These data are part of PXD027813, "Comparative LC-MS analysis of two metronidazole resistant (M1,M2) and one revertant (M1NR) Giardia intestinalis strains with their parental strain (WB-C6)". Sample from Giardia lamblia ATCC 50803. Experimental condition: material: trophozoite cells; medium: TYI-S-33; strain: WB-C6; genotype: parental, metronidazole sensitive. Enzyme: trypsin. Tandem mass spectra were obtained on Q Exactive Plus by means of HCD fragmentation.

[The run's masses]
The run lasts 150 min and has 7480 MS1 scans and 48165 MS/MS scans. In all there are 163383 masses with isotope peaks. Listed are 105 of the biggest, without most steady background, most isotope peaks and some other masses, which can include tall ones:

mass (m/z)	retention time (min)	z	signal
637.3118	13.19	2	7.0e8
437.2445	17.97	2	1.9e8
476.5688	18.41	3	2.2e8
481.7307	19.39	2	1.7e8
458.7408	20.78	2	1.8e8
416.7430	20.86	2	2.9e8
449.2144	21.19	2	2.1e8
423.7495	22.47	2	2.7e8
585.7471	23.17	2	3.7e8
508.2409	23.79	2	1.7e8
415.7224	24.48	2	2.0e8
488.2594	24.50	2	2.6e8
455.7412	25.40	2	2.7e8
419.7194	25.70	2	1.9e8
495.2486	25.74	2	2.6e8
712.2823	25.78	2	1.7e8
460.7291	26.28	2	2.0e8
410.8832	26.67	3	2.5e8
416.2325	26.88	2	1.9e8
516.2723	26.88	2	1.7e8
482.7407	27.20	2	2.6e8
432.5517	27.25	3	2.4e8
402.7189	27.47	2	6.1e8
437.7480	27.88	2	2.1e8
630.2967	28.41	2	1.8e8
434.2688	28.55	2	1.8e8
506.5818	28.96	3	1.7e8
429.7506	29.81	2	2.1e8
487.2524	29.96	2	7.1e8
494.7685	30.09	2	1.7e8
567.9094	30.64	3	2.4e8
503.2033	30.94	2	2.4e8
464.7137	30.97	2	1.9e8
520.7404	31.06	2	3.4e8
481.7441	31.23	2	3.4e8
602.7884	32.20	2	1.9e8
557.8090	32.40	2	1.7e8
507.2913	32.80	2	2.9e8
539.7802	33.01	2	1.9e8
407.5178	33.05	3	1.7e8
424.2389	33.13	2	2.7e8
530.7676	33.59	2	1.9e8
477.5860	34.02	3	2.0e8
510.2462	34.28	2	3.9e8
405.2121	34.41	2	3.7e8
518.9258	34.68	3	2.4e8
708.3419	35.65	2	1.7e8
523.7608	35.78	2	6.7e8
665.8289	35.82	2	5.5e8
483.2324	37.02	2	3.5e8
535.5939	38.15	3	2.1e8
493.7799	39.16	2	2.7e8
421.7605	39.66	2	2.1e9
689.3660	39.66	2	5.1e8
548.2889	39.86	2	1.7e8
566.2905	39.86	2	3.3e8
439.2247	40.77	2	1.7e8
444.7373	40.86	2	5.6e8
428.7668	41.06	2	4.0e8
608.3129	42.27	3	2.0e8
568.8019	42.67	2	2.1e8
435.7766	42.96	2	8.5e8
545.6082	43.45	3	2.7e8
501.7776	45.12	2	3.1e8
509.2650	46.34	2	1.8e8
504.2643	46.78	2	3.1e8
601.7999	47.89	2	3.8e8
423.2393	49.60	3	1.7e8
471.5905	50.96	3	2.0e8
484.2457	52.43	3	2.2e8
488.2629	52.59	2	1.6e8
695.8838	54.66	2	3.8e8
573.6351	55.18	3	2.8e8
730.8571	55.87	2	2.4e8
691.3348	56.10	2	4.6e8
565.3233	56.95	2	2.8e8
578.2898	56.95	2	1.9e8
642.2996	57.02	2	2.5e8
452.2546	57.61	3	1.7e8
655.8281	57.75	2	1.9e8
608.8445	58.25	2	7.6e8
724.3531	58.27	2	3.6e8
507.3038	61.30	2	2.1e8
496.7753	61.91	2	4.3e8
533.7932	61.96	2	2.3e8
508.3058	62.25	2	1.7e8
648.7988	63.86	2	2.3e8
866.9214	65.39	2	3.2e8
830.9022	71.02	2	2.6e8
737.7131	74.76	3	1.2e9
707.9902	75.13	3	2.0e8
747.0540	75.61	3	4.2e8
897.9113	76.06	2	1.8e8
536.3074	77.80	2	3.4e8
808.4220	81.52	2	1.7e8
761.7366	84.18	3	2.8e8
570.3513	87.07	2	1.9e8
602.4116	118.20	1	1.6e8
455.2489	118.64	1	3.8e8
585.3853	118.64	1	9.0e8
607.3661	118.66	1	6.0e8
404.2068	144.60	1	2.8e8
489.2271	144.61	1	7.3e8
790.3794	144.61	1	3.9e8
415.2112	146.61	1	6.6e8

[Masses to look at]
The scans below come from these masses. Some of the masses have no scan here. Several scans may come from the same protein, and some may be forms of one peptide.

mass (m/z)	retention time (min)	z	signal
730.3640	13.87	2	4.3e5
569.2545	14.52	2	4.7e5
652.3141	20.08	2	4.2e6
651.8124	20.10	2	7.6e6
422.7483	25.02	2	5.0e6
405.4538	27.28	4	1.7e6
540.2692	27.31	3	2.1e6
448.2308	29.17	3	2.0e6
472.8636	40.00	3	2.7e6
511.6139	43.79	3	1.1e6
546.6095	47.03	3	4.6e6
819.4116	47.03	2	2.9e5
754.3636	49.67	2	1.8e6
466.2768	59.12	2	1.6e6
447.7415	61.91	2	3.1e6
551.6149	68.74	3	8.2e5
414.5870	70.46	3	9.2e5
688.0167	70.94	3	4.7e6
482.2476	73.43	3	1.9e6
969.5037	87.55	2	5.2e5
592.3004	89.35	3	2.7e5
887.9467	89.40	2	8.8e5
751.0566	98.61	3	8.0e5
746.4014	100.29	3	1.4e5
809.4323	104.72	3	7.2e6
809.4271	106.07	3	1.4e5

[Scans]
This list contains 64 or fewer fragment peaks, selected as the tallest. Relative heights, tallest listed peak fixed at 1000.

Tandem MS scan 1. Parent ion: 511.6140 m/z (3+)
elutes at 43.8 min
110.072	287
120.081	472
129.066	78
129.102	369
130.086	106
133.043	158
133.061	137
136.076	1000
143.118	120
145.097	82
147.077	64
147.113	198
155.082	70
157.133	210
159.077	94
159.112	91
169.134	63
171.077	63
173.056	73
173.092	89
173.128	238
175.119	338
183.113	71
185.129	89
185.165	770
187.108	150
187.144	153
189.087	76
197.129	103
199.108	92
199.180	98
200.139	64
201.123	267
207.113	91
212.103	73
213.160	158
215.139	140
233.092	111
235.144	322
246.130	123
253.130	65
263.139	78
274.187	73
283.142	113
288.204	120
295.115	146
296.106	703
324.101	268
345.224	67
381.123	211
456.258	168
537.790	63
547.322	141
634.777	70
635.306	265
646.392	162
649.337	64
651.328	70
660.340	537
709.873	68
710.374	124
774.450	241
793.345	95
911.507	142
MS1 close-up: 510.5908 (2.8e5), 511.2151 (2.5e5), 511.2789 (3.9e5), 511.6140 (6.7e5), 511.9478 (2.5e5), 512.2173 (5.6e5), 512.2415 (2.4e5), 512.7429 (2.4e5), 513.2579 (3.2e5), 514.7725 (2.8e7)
Ion assignments: 175.119 (y1), 345.224 (y3), 547.322 (y5), 646.392 (y6), 774.450 (y7), 911.507 (y8), 456.258 (y8(2+)), 537.790 (y9(2+)), 660.340 (y12(2+)), 709.873 (y13(2+)), 213.160 (b2), 651.328 (y12-H2O(2+)), 185.165 (a2), 110.072 (imm H), 136.076 (imm Y), 710.374 (y13(2+) M+1)
Best candidate: LVSGTYHQVTTLGR at M+1 (confidence 0.99)
From: Long chain fatty acid CoA ligase 5 (GL50803_009062, A8BND4)

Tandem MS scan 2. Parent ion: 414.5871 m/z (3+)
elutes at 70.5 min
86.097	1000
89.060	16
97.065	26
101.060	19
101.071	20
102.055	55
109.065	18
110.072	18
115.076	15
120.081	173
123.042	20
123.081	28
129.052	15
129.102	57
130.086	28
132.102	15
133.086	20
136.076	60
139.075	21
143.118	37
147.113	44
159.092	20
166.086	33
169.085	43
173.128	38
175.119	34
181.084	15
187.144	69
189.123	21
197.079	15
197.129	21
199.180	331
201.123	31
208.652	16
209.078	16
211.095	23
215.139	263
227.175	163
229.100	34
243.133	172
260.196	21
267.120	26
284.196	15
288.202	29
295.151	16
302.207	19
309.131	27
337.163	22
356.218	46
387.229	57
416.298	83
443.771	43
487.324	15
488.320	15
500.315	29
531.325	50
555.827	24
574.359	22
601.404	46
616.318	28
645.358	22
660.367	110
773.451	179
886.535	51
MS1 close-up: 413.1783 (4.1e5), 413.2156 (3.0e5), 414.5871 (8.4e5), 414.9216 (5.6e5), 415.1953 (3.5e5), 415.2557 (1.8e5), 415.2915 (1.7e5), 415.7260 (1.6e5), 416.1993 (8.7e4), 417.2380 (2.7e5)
Ion assignments: 147.113 (y1), 416.298 (y3), 208.652 (y3(2+)), 531.325 (y4), 660.367 (y5), 773.451 (y6), 387.229 (y6(2+)), 886.535 (y7), 443.771 (y7(2+)), 500.315 (y8(2+)), 243.133 (b2), 356.218 (b3), 129.102 (y1-H2O), 130.086 (y1-NH3), 555.827 (y9-H2O(2+)), 215.139 (a2), 199.180 (int LI-CO), 227.175 (int LI), 86.097 (imm L/I), 102.055 (imm E)
Best candidate: LELIIEDLRK (confidence 0.99)
From: Uncharacterized protein (GL50803_0086761, A8BIY8)

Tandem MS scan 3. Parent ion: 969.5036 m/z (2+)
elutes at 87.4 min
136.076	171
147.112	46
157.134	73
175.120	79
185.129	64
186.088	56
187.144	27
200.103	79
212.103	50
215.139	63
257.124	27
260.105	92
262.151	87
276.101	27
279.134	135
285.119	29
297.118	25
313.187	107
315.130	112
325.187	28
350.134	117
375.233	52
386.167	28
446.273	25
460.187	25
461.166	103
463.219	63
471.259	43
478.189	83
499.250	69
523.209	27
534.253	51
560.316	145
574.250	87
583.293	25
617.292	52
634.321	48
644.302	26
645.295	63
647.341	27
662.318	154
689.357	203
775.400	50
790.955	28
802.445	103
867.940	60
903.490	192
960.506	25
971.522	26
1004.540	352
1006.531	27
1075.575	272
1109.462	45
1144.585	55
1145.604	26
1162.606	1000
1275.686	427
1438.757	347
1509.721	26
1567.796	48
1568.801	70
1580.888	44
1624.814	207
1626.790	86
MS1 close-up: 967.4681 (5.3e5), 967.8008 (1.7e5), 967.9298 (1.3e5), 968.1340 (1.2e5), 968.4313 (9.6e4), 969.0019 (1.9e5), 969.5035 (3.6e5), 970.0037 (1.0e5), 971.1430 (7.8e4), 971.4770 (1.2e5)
Ion assignments: 175.120 (y1), 262.151 (y2), 375.233 (y3), 446.273 (y4), 560.316 (y5), 689.357 (y6), 802.445 (y7), 903.490 (y8), 1004.540 (y9), 1075.575 (y10), 1162.606 (y11), 1275.686 (y12), 1438.757 (y13), 1567.796 (y14), 1624.814 (y15), 185.129 (b2), 313.187 (b3), 499.250 (b5), 662.318 (b6), 775.400 (b7), 1144.585 (y11-H2O), 867.940 (y16-H2O(2+)), 644.302 (b6-H2O), 645.295 (b6-NH3), 157.134 (a2), 471.259 (a5), 634.321 (a6), 186.088 (int QG), 187.144 (int TI-CO), 200.103 (int AQ), 215.139 (int TI), 257.124 (int AQG), 297.118 (int QGE-H2O), 315.130 (int QGE), 350.134 (int GEY), 386.167 (int AQGE), 463.219 (int GEYI), 136.076 (imm Y), 1568.801 (y14 M+1)
Best candidate: LAQGEYISATTIENAISR at M+1 (confidence 0.99)
From: Long chain fatty acid CoA ligase 5 (GL50803_009062, A8BND4)

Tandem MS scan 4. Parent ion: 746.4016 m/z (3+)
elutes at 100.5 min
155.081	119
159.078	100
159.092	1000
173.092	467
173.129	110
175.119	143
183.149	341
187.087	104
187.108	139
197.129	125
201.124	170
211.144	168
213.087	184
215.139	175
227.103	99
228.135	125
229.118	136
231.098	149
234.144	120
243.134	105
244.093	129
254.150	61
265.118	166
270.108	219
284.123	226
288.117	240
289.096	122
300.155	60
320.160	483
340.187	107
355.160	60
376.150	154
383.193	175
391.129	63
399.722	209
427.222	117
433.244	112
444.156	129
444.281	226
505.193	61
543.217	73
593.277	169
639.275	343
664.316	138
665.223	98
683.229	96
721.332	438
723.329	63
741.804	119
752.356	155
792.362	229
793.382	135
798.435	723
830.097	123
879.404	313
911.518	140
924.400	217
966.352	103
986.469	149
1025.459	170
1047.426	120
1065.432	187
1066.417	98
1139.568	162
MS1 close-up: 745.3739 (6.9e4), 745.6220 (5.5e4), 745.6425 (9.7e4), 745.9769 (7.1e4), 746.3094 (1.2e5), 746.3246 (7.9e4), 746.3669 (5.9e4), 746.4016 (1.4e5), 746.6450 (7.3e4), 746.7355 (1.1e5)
Ion assignments: 234.144 (y2), 444.281 (y4), 798.435 (y7), 399.722 (y7(2+)), 911.518 (y8), 300.155 (b3), 986.469 (b9), 173.092 (a2)
Best candidate: EAVEDISLELNIIPEQPISK (confidence 0.90)
From: Uncharacterized protein (GL50803_0086761, A8BIY8)

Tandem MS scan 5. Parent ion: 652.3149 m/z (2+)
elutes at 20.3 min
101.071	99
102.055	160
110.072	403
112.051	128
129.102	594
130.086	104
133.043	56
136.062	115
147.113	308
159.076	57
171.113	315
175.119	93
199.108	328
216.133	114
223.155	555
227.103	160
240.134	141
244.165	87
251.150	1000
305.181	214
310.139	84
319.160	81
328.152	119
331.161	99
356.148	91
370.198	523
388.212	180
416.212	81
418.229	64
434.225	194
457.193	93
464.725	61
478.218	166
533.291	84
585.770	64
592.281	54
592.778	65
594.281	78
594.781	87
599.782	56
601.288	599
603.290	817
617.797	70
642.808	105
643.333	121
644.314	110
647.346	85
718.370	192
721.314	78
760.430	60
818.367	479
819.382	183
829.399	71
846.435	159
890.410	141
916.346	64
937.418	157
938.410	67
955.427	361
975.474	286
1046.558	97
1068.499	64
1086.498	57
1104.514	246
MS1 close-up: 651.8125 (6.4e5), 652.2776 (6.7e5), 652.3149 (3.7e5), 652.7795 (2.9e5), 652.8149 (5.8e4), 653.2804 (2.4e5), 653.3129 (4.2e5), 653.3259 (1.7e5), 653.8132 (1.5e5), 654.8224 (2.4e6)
Ion assignments: 147.113 (y1), 305.181 (y3), 434.225 (y4), 533.291 (y5), 718.370 (y7), 846.435 (y8), 975.474 (y9), 1104.514 (y10), 601.288 (y11(2+)), 199.108 (b2), 328.152 (b3), 457.193 (b4), 129.102 (y1-H2O), 130.086 (y1-NH3), 416.212 (y4-H2O), 829.399 (y8-NH3), 1086.498 (y10-H2O), 592.281 (y11-H2O(2+)), 592.778 (y11-NH3(2+)), 310.139 (b3-H2O), 171.113 (a2), 642.808 (prec-H2O(2+)), 101.071 (imm Q), 102.055 (imm E)
Best candidate: TPEEQNAVEGTK at M+1 (confidence 0.99)
From: Long chain fatty acid CoA ligase 5 (GL50803_009062, A8BND4)

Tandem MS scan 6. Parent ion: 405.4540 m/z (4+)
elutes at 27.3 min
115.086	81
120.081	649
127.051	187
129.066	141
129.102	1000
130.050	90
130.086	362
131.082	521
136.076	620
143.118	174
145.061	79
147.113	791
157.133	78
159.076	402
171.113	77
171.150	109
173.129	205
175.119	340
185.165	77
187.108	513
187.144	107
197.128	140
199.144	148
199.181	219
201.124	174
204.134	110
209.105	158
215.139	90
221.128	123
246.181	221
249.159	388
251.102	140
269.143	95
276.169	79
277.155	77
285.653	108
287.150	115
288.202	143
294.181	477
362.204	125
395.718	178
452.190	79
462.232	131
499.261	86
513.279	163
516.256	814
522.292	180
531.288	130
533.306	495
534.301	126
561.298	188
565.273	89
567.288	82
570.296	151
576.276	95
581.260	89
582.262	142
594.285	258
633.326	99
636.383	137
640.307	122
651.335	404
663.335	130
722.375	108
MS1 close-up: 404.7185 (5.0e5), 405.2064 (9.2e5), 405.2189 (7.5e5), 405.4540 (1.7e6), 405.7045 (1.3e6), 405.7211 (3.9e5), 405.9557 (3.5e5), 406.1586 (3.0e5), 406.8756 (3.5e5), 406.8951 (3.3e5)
Ion assignments: 147.113 (y1), 131.082 (y2(2+)), 362.204 (y3), 499.261 (y4), 570.296 (y5), 285.653 (y5(2+)), 129.066 (b2), 452.190 (b5), 565.273 (b6), 129.102 (y1-H2O), 130.086 (y1-NH3), 462.232 (y8-NH3(2+)), 516.256 (b10-H2O(2+))
Best candidate: GAAHDLNQELAHTNK (confidence 0.99)
From: Uncharacterized protein (GL50803_0086761, A8BIY8)

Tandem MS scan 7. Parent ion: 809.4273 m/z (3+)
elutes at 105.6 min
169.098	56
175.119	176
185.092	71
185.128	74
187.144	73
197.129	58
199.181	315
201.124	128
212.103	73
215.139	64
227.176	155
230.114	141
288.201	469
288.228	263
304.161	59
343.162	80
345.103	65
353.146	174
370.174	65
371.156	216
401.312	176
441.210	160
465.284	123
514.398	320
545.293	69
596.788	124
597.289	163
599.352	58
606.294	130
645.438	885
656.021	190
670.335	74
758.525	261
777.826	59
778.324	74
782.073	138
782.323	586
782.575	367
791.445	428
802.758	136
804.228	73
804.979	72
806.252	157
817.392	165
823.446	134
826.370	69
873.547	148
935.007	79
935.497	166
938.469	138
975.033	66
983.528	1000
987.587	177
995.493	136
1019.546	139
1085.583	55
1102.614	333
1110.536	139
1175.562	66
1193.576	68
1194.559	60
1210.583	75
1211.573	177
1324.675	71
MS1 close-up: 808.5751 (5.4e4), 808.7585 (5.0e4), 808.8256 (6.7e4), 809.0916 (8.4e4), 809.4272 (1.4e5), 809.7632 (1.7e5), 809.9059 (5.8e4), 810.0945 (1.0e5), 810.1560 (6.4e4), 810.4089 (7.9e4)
Ion assignments: 175.119 (y1), 288.201 (y2), 817.392 (y7), 935.007 (y17(2+)), 983.528 (y18(2+)), 230.114 (b2), 975.033 (y18-NH3(2+)), 212.103 (b2-H2O), 370.174 (b4-H2O), 371.156 (b4-NH3), 441.210 (b5-H2O), 802.758 (prec-H2O(3+))
Best candidate: QTSAAPPASVVDELLKDEVADLR at M+2 (confidence 0.90)
From: Uncharacterized protein (GL50803_0086761, A8BIY8)

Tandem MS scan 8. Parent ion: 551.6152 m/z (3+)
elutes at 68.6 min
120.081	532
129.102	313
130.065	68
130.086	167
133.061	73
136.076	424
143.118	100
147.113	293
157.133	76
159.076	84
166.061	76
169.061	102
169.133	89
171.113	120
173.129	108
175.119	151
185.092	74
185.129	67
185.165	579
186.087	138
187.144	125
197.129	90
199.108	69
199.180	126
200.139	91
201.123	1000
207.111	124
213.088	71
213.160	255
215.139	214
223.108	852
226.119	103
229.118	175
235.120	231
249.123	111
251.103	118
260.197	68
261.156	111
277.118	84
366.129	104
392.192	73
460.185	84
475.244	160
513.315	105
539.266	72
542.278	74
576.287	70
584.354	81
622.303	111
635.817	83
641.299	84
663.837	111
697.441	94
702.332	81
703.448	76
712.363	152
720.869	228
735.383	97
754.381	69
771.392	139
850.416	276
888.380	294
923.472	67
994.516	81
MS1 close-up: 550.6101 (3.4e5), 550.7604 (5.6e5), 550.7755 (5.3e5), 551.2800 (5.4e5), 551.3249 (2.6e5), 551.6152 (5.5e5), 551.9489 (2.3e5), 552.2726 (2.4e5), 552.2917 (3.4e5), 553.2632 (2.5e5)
Ion assignments: 147.113 (y1), 641.299 (y5), 754.381 (y6), 663.837 (y11(2+)), 712.363 (y12(2+)), 475.244 (y12(3+)), 229.118 (b2), 129.102 (y1-H2O), 130.086 (y1-NH3), 994.516 (b9-NH3), 201.123 (a2), 120.081 (imm F)
Best candidate: DIPHLGHQLFTMDK at M+1 (confidence 0.80)
From: Long chain fatty acid CoA ligase 5 (GL50803_009062, A8BND4), if the peptide is right

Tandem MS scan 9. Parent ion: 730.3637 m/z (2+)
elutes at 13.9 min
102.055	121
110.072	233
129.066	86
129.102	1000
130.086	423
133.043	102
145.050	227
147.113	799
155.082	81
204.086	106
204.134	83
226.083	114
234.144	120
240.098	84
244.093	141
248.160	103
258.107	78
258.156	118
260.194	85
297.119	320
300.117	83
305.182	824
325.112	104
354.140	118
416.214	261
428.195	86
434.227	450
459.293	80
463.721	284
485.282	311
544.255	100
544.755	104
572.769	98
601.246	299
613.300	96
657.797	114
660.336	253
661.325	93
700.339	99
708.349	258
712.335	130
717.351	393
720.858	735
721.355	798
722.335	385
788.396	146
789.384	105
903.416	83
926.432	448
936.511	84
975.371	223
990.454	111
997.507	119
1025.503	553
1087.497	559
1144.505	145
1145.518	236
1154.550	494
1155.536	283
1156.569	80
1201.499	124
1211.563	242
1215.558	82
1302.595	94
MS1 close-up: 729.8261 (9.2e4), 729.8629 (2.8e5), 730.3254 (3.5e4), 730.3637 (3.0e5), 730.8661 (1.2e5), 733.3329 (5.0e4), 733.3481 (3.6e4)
Ion assignments: 147.113 (y1), 248.160 (y2), 305.182 (y3), 434.227 (y4), 258.156 (b2), 613.300 (b5), 428.195 (b7(2+)), 926.432 (b8), 463.721 (b8(2+)), 1025.503 (b9), 1154.550 (b10), 1211.563 (b11), 129.102 (y1-H2O), 130.086 (y1-NH3), 416.214 (y4-H2O), 1087.497 (y10-NH3), 544.255 (y10-NH3(2+)), 997.507 (a9), 720.858 (prec-H2O(2+)), 721.355 (prec-NH3(2+)), 240.098 (int EQ-H2O), 258.107 (int EQ), 102.055 (imm E), 544.755 (y10-NH3(2+) M+1)
Best candidate: RTPEEQNAVEGTK at M+1 (confidence 0.99)
From: Long chain fatty acid CoA ligase 5 (GL50803_009062, A8BND4)

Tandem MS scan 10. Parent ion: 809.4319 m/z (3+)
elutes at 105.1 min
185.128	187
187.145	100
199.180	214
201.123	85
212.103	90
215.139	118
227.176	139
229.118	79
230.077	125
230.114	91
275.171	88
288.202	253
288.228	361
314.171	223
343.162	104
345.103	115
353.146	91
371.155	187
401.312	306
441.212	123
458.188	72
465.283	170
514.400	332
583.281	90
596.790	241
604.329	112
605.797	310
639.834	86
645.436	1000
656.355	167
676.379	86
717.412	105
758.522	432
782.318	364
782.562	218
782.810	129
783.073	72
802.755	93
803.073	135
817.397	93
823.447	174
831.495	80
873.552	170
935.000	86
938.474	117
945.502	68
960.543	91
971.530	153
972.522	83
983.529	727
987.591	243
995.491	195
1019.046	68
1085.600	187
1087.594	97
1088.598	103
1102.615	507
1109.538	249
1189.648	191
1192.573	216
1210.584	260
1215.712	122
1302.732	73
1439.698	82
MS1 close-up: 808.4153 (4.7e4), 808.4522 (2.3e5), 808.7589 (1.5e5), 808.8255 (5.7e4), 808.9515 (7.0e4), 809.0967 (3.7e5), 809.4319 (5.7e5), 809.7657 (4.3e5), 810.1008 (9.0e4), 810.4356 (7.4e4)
Ion assignments: 288.202 (y2), 817.397 (y7), 945.502 (y8), 935.000 (y17(2+)), 983.529 (y18(2+)), 1019.046 (y19(2+)), 230.114 (b2), 212.103 (b2-H2O), 371.155 (b4-NH3), 441.212 (b5-H2O), 802.755 (prec-H2O(3+))
Best candidate: QTSAAPPASVVDELLKDEVADLR at M+2 (confidence 0.90)
From: Uncharacterized protein (GL50803_0086761, A8BIY8)

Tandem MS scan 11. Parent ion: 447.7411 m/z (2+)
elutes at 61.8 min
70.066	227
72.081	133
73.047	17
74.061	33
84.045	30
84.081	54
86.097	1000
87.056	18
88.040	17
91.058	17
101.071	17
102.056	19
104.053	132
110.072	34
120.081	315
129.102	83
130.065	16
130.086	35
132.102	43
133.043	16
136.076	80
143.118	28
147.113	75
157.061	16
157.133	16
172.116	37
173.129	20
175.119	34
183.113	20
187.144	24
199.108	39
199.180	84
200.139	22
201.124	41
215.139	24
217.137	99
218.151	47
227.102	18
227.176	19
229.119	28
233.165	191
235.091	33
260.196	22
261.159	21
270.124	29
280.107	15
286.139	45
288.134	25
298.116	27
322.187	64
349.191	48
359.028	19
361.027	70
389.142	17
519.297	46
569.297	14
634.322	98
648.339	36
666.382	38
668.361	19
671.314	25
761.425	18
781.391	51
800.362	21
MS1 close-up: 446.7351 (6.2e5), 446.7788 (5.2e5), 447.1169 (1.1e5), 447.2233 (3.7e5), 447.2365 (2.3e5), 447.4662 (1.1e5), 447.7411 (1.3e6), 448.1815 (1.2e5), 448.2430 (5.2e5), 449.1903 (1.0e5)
Ion assignments: 147.113 (y1), 218.151 (y2), 349.191 (y3), 519.297 (y5), 634.322 (y6), 781.391 (y7), 261.159 (b2), 129.102 (y1-H2O), 130.086 (y1-NH3), 200.139 (y2-H2O), 201.124 (y2-NH3), 233.165 (a2), 286.139 (int DGI), 84.081 (imm K-NH3), 86.097 (imm L/I), 88.040 (imm D), 104.053 (imm M), 120.081 (imm F)
Best candidate: LFDGIMAK (confidence 0.90) or IFDGLMAK (confidence 0.05)
From: Long chain fatty acid CoA ligase 5 (GL50803_009062, A8BND4)

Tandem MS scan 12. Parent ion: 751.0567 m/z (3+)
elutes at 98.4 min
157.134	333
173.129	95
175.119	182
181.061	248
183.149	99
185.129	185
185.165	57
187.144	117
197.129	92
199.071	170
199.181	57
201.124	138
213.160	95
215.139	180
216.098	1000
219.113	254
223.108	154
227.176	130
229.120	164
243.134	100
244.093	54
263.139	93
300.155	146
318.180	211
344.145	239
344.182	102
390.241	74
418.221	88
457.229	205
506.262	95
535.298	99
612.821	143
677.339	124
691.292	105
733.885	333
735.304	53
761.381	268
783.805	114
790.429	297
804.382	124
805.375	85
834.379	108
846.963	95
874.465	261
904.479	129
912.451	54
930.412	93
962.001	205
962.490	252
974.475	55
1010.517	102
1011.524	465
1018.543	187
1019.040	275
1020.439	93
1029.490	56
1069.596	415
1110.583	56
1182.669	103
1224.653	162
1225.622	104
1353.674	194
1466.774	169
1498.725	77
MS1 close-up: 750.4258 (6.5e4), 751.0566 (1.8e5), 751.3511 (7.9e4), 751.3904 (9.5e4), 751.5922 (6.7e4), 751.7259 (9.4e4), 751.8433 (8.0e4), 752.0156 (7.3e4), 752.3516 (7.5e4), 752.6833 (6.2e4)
Ion assignments: 175.119 (y1), 761.381 (y6), 874.465 (y7), 1011.524 (y8), 506.262 (y8(2+)), 1110.583 (y9), 1224.653 (y10), 612.821 (y10(2+)), 1353.674 (y11), 677.339 (y11(2+)), 1466.774 (y12), 733.885 (y12(2+)), 790.429 (y13(2+)), 846.963 (y14(2+)), 904.479 (y15(2+)), 962.001 (y16(2+)), 1018.543 (y17(2+)), 216.098 (b2), 199.071 (b2-NH3), 1010.517 (b9-NH3), 187.144 (int LT-CO), 197.129 (int LT-H2O), 199.181 (int LI-CO), 201.124 (int LD-CO), 215.139 (int LT), 227.176 (int LI), 229.120 (int LD), 243.134 (int LE), 244.093 (int EN), 344.145 (int LDD), 344.182 (int LTE), 457.229 (int LDDL), 1019.040 (y17(2+) M+1)
Best candidate: SQLDDLILENVHLTEEVQR (confidence 0.99)
From: Uncharacterized protein (GL50803_0086761, A8BIY8)

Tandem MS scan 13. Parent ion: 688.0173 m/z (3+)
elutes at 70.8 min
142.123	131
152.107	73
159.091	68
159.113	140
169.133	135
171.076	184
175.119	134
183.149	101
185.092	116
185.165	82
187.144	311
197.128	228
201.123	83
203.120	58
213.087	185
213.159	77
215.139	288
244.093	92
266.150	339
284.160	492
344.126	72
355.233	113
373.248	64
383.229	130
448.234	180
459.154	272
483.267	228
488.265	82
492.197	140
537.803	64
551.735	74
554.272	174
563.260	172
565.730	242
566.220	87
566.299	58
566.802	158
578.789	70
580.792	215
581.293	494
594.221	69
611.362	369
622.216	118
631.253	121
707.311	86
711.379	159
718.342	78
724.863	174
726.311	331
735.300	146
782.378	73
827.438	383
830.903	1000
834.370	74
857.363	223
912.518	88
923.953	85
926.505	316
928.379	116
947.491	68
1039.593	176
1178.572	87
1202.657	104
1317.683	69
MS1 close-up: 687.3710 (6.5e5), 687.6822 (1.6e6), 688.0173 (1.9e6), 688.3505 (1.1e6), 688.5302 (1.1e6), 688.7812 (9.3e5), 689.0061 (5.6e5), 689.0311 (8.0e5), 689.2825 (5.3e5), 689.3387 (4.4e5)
Ion assignments: 175.119 (y1), 483.267 (y4), 611.362 (y5), 827.438 (y7), 926.505 (y8), 1039.593 (y9), 1202.657 (y10), 1317.683 (y11), 724.863 (y12(2+)), 782.378 (y13(2+)), 830.903 (y14(2+)), 923.953 (y16(2+)), 215.139 (b2), 197.128 (b2-H2O), 284.160 (b3-H2O), 383.229 (b4-H2O), 187.144 (a2), 185.092 (int PD-CO), 185.165 (int LV-CO), 201.123 (int VT), 213.087 (int PD), 213.159 (int LV), 344.126 (int PDM), 459.154 (int PDMD), 622.216 (int PDMDY), 735.300 (int PDMDYL)
Best candidate: LTSVPDMDYLVTDKPNPR at M+1 (confidence 0.99)
From: Long chain fatty acid CoA ligase 5 (GL50803_009062, A8BND4)

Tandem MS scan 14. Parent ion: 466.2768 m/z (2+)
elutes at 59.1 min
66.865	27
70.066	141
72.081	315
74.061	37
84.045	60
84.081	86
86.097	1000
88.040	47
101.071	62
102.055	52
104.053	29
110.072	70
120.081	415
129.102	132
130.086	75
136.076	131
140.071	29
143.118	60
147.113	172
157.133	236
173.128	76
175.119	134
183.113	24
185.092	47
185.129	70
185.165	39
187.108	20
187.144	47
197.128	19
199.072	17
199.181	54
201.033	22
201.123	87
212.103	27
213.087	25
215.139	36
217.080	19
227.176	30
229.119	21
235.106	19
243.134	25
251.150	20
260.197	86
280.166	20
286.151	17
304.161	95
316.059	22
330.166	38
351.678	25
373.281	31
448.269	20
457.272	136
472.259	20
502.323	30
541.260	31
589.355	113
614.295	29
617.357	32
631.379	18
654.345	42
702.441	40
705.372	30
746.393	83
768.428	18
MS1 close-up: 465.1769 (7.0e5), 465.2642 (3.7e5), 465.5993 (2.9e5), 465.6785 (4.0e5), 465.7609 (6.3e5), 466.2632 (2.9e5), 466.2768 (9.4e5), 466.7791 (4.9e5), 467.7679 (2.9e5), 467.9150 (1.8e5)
Ion assignments: 147.113 (y1), 260.197 (y2), 373.281 (y3), 502.323 (y4), 589.355 (y5), 702.441 (y6), 129.102 (y1-H2O), 130.086 (y1-NH3), 212.103 (b2-H2O), 213.087 (b2-NH3), 541.260 (b5-H2O), 654.345 (b6-H2O), 101.071 (a1), 457.272 (prec-H2O(2+)), 330.166 (int LSE), 74.061 (imm T), 84.045 (imm E-H2O), 84.081 (imm K-NH3), 86.097 (imm L/I), 102.055 (imm E)
Best candidate: QTLSELLK (confidence 0.99)
From: Uncharacterized protein (GL50803_0086761, A8BIY8)

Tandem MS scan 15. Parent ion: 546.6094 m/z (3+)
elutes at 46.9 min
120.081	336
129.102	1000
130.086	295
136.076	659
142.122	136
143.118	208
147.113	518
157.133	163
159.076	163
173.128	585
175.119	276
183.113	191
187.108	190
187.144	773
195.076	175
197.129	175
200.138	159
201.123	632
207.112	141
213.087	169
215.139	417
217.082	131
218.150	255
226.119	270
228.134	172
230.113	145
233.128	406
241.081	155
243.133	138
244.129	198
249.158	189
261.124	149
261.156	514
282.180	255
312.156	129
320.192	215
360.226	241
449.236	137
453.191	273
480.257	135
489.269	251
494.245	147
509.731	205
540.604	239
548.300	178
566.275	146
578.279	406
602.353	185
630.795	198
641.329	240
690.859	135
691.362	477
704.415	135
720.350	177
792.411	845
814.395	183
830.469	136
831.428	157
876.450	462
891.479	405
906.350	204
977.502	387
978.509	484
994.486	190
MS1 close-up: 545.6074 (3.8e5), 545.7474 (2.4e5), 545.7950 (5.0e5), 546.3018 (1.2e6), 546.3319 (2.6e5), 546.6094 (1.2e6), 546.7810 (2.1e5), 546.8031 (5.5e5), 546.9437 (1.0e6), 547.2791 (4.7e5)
Ion assignments: 147.113 (y1), 261.156 (y2), 360.226 (y3), 489.269 (y4), 602.353 (y5), 830.469 (y7), 548.300 (y9(2+)), 641.329 (y11(2+)), 690.859 (y12(2+)), 129.102 (y1-H2O), 130.086 (y1-NH3), 244.129 (y2-NH3), 241.081 (b2-NH3), 906.350 (b8-NH3), 453.191 (b8-H2O(2+)), 509.731 (b9-H2O(2+)), 566.275 (b10-H2O(2+)), 630.795 (b11-H2O(2+)), 230.113 (a2), 540.604 (prec-H2O(3+))
Best candidate: QEVDAHQDLLEVNK (confidence 0.99)
From: Uncharacterized protein (GL50803_0086761, A8BIY8)

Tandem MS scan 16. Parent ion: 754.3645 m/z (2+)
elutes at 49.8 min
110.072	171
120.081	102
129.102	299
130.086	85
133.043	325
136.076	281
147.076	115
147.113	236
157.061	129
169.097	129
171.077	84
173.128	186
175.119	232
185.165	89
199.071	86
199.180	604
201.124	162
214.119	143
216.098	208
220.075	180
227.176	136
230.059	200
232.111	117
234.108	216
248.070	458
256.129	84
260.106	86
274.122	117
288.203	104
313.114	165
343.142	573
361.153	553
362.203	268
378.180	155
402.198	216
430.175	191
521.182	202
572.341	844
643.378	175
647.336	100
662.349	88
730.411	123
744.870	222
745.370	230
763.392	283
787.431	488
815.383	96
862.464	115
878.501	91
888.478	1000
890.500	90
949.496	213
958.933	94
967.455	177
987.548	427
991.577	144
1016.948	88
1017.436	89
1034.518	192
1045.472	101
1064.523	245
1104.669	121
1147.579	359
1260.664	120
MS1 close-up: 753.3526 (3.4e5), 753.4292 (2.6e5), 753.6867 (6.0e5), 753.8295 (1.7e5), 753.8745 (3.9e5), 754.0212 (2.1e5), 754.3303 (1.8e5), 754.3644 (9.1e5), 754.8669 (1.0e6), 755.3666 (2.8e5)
Ion assignments: 147.113 (y1), 362.203 (y3), 572.341 (y5), 643.378 (y6), 730.411 (y7), 787.431 (y8), 888.478 (y9), 987.548 (y10), 1147.579 (y11), 1260.664 (y12), 248.070 (b2), 361.153 (b3), 521.182 (b4), 129.102 (y1-H2O), 130.086 (y1-NH3), 230.059 (b2-H2O), 343.142 (b3-H2O), 133.043 (a1), 220.075 (a2), 169.097 (int AP), 173.128 (int SL-CO), 201.124 (int SL), 216.098 (int SQ), 232.111 (int C[Carbamidomethyl]V-CO), 256.129 (int SAP), 260.106 (int C[Carbamidomethyl]V), 274.122 (int LC[Carbamidomethyl])
Best candidate: C[Carbamidomethyl]SLC[Carbamidomethyl]VTGSAPLSQK (confidence 0.99)
From: Long chain fatty acid CoA ligase 5 (GL50803_009062, A8BND4)

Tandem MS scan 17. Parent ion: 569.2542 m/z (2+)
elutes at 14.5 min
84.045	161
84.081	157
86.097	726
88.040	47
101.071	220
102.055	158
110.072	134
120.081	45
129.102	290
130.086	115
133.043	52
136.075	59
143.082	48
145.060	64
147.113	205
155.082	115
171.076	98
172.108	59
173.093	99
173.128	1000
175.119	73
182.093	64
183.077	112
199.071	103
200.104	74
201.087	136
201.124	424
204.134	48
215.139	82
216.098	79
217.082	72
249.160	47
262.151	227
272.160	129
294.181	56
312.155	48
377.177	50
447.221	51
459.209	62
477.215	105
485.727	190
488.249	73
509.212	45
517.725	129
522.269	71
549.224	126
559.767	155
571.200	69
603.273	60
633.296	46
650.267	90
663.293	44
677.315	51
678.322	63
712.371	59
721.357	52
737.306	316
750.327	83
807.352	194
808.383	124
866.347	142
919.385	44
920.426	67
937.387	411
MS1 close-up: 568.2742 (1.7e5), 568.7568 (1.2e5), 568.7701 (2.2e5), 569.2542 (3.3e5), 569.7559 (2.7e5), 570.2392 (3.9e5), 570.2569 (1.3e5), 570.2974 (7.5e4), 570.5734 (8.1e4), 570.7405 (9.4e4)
Ion assignments: 175.119 (y1), 262.151 (y2), 377.177 (y3), 549.224 (y5), 650.267 (y6), 737.306 (y7), 866.347 (y8), 937.387 (y9), 201.124 (b2), 272.160 (b3), 173.128 (a2), 173.093 (int AE-CO), 183.077 (int AE-H2O), 199.071 (int ES-H2O), 201.087 (int AE), 217.082 (int ES), 84.045 (imm E-H2O), 86.097 (imm L/I), 88.040 (imm D), 102.055 (imm E)
Best candidate: SIAESTGDDSR (confidence 0.99)
From: Uncharacterized protein (GL50803_0086761, A8BIY8)

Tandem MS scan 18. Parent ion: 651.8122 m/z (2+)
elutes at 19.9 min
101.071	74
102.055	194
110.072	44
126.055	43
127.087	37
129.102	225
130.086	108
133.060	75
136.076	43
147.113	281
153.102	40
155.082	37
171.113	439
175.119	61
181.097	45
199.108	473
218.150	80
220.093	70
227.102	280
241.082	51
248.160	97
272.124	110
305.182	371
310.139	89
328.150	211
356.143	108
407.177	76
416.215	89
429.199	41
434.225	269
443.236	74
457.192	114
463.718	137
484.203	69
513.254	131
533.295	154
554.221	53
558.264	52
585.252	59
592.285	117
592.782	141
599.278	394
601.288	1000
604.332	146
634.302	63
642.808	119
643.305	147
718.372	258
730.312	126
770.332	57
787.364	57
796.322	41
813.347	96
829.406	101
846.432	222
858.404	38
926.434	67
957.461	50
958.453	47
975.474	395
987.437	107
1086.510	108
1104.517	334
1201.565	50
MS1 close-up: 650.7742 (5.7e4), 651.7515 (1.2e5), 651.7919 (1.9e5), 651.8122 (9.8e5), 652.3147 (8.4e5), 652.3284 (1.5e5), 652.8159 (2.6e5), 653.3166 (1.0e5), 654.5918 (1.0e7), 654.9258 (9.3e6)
Ion assignments: 147.113 (y1), 248.160 (y2), 305.182 (y3), 434.225 (y4), 533.295 (y5), 604.332 (y6), 718.372 (y7), 846.432 (y8), 975.474 (y9), 1104.517 (y10), 1201.565 (y11), 601.288 (y11(2+)), 199.108 (b2), 328.150 (b3), 457.192 (b4), 585.252 (b5), 770.332 (b7), 129.102 (y1-H2O), 130.086 (y1-NH3), 416.215 (y4-H2O), 829.406 (y8-NH3), 957.461 (y9-H2O), 958.453 (y9-NH3), 1086.510 (y10-H2O), 592.285 (y11-H2O(2+)), 181.097 (b2-H2O), 310.139 (b3-H2O), 171.113 (a2), 429.199 (a4), 642.808 (prec-H2O(2+)), 643.305 (prec-NH3(2+)), 227.102 (int PE), 356.143 (int PEE), 484.203 (int PEEQ), 101.071 (imm Q), 102.055 (imm E), 592.782 (y11-H2O(2+) M+1)
Best candidate: TPEEQNAVEGTK (confidence 0.99)
From: Long chain fatty acid CoA ligase 5 (GL50803_009062, A8BND4)

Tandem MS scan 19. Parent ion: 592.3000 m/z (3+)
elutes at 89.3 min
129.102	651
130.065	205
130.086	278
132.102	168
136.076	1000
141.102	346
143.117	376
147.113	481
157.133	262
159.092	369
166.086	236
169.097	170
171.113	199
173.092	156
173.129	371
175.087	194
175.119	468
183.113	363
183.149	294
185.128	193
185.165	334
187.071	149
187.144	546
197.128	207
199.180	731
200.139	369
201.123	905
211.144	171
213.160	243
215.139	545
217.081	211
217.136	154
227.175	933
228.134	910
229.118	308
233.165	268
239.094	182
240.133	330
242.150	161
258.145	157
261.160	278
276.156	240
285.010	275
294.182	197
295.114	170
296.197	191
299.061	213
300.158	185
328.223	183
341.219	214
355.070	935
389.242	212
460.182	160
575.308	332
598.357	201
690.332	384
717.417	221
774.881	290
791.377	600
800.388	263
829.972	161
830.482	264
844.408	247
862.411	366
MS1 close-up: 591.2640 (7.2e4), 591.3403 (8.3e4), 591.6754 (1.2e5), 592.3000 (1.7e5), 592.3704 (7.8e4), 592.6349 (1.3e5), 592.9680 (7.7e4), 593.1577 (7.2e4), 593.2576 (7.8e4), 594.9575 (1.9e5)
Ion assignments: 147.113 (y1), 276.156 (y2), 389.242 (y3), 575.308 (y5), 690.332 (y6), 791.377 (y7), 862.411 (y8), 228.134 (b2), 341.219 (b3), 800.388 (b7), 129.102 (y1-H2O), 130.086 (y1-NH3), 258.145 (y2-H2O), 844.408 (y8-H2O), 200.139 (a2), 300.158 (int DLA), 460.182 (int WASD), 159.092 (imm W)
Best candidate: LNIWASDLATDADIEK (confidence 0.99)
From: Uncharacterized protein (GL50803_0086761, A8BIY8)

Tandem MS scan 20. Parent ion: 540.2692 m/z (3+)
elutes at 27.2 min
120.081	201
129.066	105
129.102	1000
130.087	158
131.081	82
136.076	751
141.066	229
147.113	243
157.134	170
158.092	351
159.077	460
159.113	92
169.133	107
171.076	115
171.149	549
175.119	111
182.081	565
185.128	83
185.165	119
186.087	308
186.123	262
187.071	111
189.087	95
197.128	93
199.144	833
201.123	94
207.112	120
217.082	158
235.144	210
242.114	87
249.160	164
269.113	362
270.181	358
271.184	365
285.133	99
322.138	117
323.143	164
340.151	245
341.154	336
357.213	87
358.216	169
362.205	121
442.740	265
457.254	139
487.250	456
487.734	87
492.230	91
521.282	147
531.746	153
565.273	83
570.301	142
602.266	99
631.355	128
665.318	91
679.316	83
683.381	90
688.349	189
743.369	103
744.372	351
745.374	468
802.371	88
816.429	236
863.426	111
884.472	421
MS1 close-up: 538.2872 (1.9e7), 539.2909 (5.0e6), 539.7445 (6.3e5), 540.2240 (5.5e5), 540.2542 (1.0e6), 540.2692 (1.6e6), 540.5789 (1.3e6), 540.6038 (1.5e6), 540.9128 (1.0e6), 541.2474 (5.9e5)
Same neutral mass as scan 6, at another charge and at about the same time. The peaks in common include scan 6's b2, b6, y1, y2(2+), y3 and y5.
Ion assignments: 147.113 (y1), 131.081 (y2(2+)), 362.205 (y3), 570.301 (y5), 683.381 (y6), 129.066 (b2), 565.273 (b6), 679.316 (b7), 129.102 (y1-H2O), 130.087 (y1-NH3)
Best candidate: GAAHDLNQELAHTNK (confidence 0.90)
From: Uncharacterized protein (GL50803_0086761, A8BIY8)

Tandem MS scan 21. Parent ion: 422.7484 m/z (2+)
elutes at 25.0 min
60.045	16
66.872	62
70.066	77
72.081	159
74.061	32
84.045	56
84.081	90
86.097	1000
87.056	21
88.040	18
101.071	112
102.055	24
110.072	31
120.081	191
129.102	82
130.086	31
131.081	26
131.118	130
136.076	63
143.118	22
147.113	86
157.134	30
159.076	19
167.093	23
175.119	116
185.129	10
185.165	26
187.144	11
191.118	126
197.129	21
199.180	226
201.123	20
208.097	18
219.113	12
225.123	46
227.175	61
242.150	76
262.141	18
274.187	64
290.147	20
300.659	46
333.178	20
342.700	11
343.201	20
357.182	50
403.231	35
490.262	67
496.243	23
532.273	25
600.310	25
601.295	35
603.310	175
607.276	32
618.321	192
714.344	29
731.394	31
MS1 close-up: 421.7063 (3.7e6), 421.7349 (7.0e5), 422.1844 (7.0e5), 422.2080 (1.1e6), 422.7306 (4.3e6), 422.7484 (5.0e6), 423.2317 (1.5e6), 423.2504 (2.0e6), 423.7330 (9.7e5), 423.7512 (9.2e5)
Ion assignments: 175.119 (y1), 274.187 (y2), 403.231 (y3), 490.262 (y4), 618.321 (y5), 227.175 (b2), 600.310 (y5-H2O), 601.295 (y5-NH3), 300.659 (y5-H2O(2+)), 199.180 (a2), 242.150 (int LQ), 60.045 (imm S), 72.081 (imm V), 84.045 (imm E-H2O), 86.097 (imm L/I), 101.071 (imm Q), 102.055 (imm E)
Best candidate: LLQSEVR (confidence 0.99)
From: Uncharacterized protein (GL50803_0086761, A8BIY8)

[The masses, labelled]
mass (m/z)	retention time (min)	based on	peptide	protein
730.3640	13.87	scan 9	RTPEEQNAVEGTK at M+1	Long chain fatty acid CoA ligase 5 (A8BND4)
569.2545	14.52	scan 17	SIAESTGDDSR	Uncharacterized protein (A8BIY8)
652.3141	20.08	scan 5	TPEEQNAVEGTK at M+1	Long chain fatty acid CoA ligase 5 (A8BND4)
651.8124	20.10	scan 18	TPEEQNAVEGTK	Long chain fatty acid CoA ligase 5 (A8BND4)
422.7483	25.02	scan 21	LLQSEVR	Uncharacterized protein (A8BIY8)
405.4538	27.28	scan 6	GAAHDLNQELAHTNK	Uncharacterized protein (A8BIY8)
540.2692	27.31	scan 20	GAAHDLNQELAHTNK	Uncharacterized protein (A8BIY8)
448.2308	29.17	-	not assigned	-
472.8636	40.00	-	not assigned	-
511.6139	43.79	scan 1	LVSGTYHQVTTLGR at M+1	Long chain fatty acid CoA ligase 5 (A8BND4)
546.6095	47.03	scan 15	QEVDAHQDLLEVNK	Uncharacterized protein (A8BIY8)
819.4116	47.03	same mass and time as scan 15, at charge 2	QEVDAHQDLLEVNK	Uncharacterized protein (A8BIY8)
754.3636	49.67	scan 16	C[Carbamidomethyl]SLC[Carbamidomethyl]VTGSAPLSQK	Long chain fatty acid CoA ligase 5 (A8BND4)
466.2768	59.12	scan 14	QTLSELLK	Uncharacterized protein (A8BIY8)
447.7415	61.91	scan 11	LFDGIMAK	Long chain fatty acid CoA ligase 5 (A8BND4)
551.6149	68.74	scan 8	DIPHLGHQLFTMDK at M+1 (uncertain)	Long chain fatty acid CoA ligase 5 (A8BND4), if the peptide is right
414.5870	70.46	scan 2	LELIIEDLRK	Uncharacterized protein (A8BIY8)
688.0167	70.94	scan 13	LTSVPDMDYLVTDKPNPR at M+1	Long chain fatty acid CoA ligase 5 (A8BND4)
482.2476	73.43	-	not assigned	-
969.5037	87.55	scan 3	LAQGEYISATTIENAISR at M+1	Long chain fatty acid CoA ligase 5 (A8BND4)
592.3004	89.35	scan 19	LNIWASDLATDADIEK	Uncharacterized protein (A8BIY8)
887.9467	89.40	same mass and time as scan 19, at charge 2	LNIWASDLATDADIEK	Uncharacterized protein (A8BIY8)
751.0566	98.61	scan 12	SQLDDLILENVHLTEEVQR	Uncharacterized protein (A8BIY8)
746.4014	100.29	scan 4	EAVEDISLELNIIPEQPISK	Uncharacterized protein (A8BIY8)
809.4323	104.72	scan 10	QTSAAPPASVVDELLKDEVADLR at M+2	Uncharacterized protein (A8BIY8)
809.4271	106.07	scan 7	QTSAAPPASVVDELLKDEVADLR at M+2	Uncharacterized protein (A8BIY8)

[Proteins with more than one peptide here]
- Scans 1, 3, 5, 9, 11, 13, 16 and 18: 7 peptides of Long chain fatty acid CoA ligase 5 (GL50803_009062, A8BND4). These scans cover residues 236-248, 305-318, 469-476, 524-537, 588-605 and 663-680 of its 853 residues. Scan 8 may belong here too.
- Scans 2, 4, 6, 7, 10, 12, 14, 15, 17, 19, 20 and 21: 10 peptides of Uncharacterized protein (GL50803_0086761, A8BIY8). These scans cover residues 133-146, 157-164, 187-202, 215-234, 303-312, 411-417, 470-488, 491-513, 557-571 and 671-681 of its 716 residues.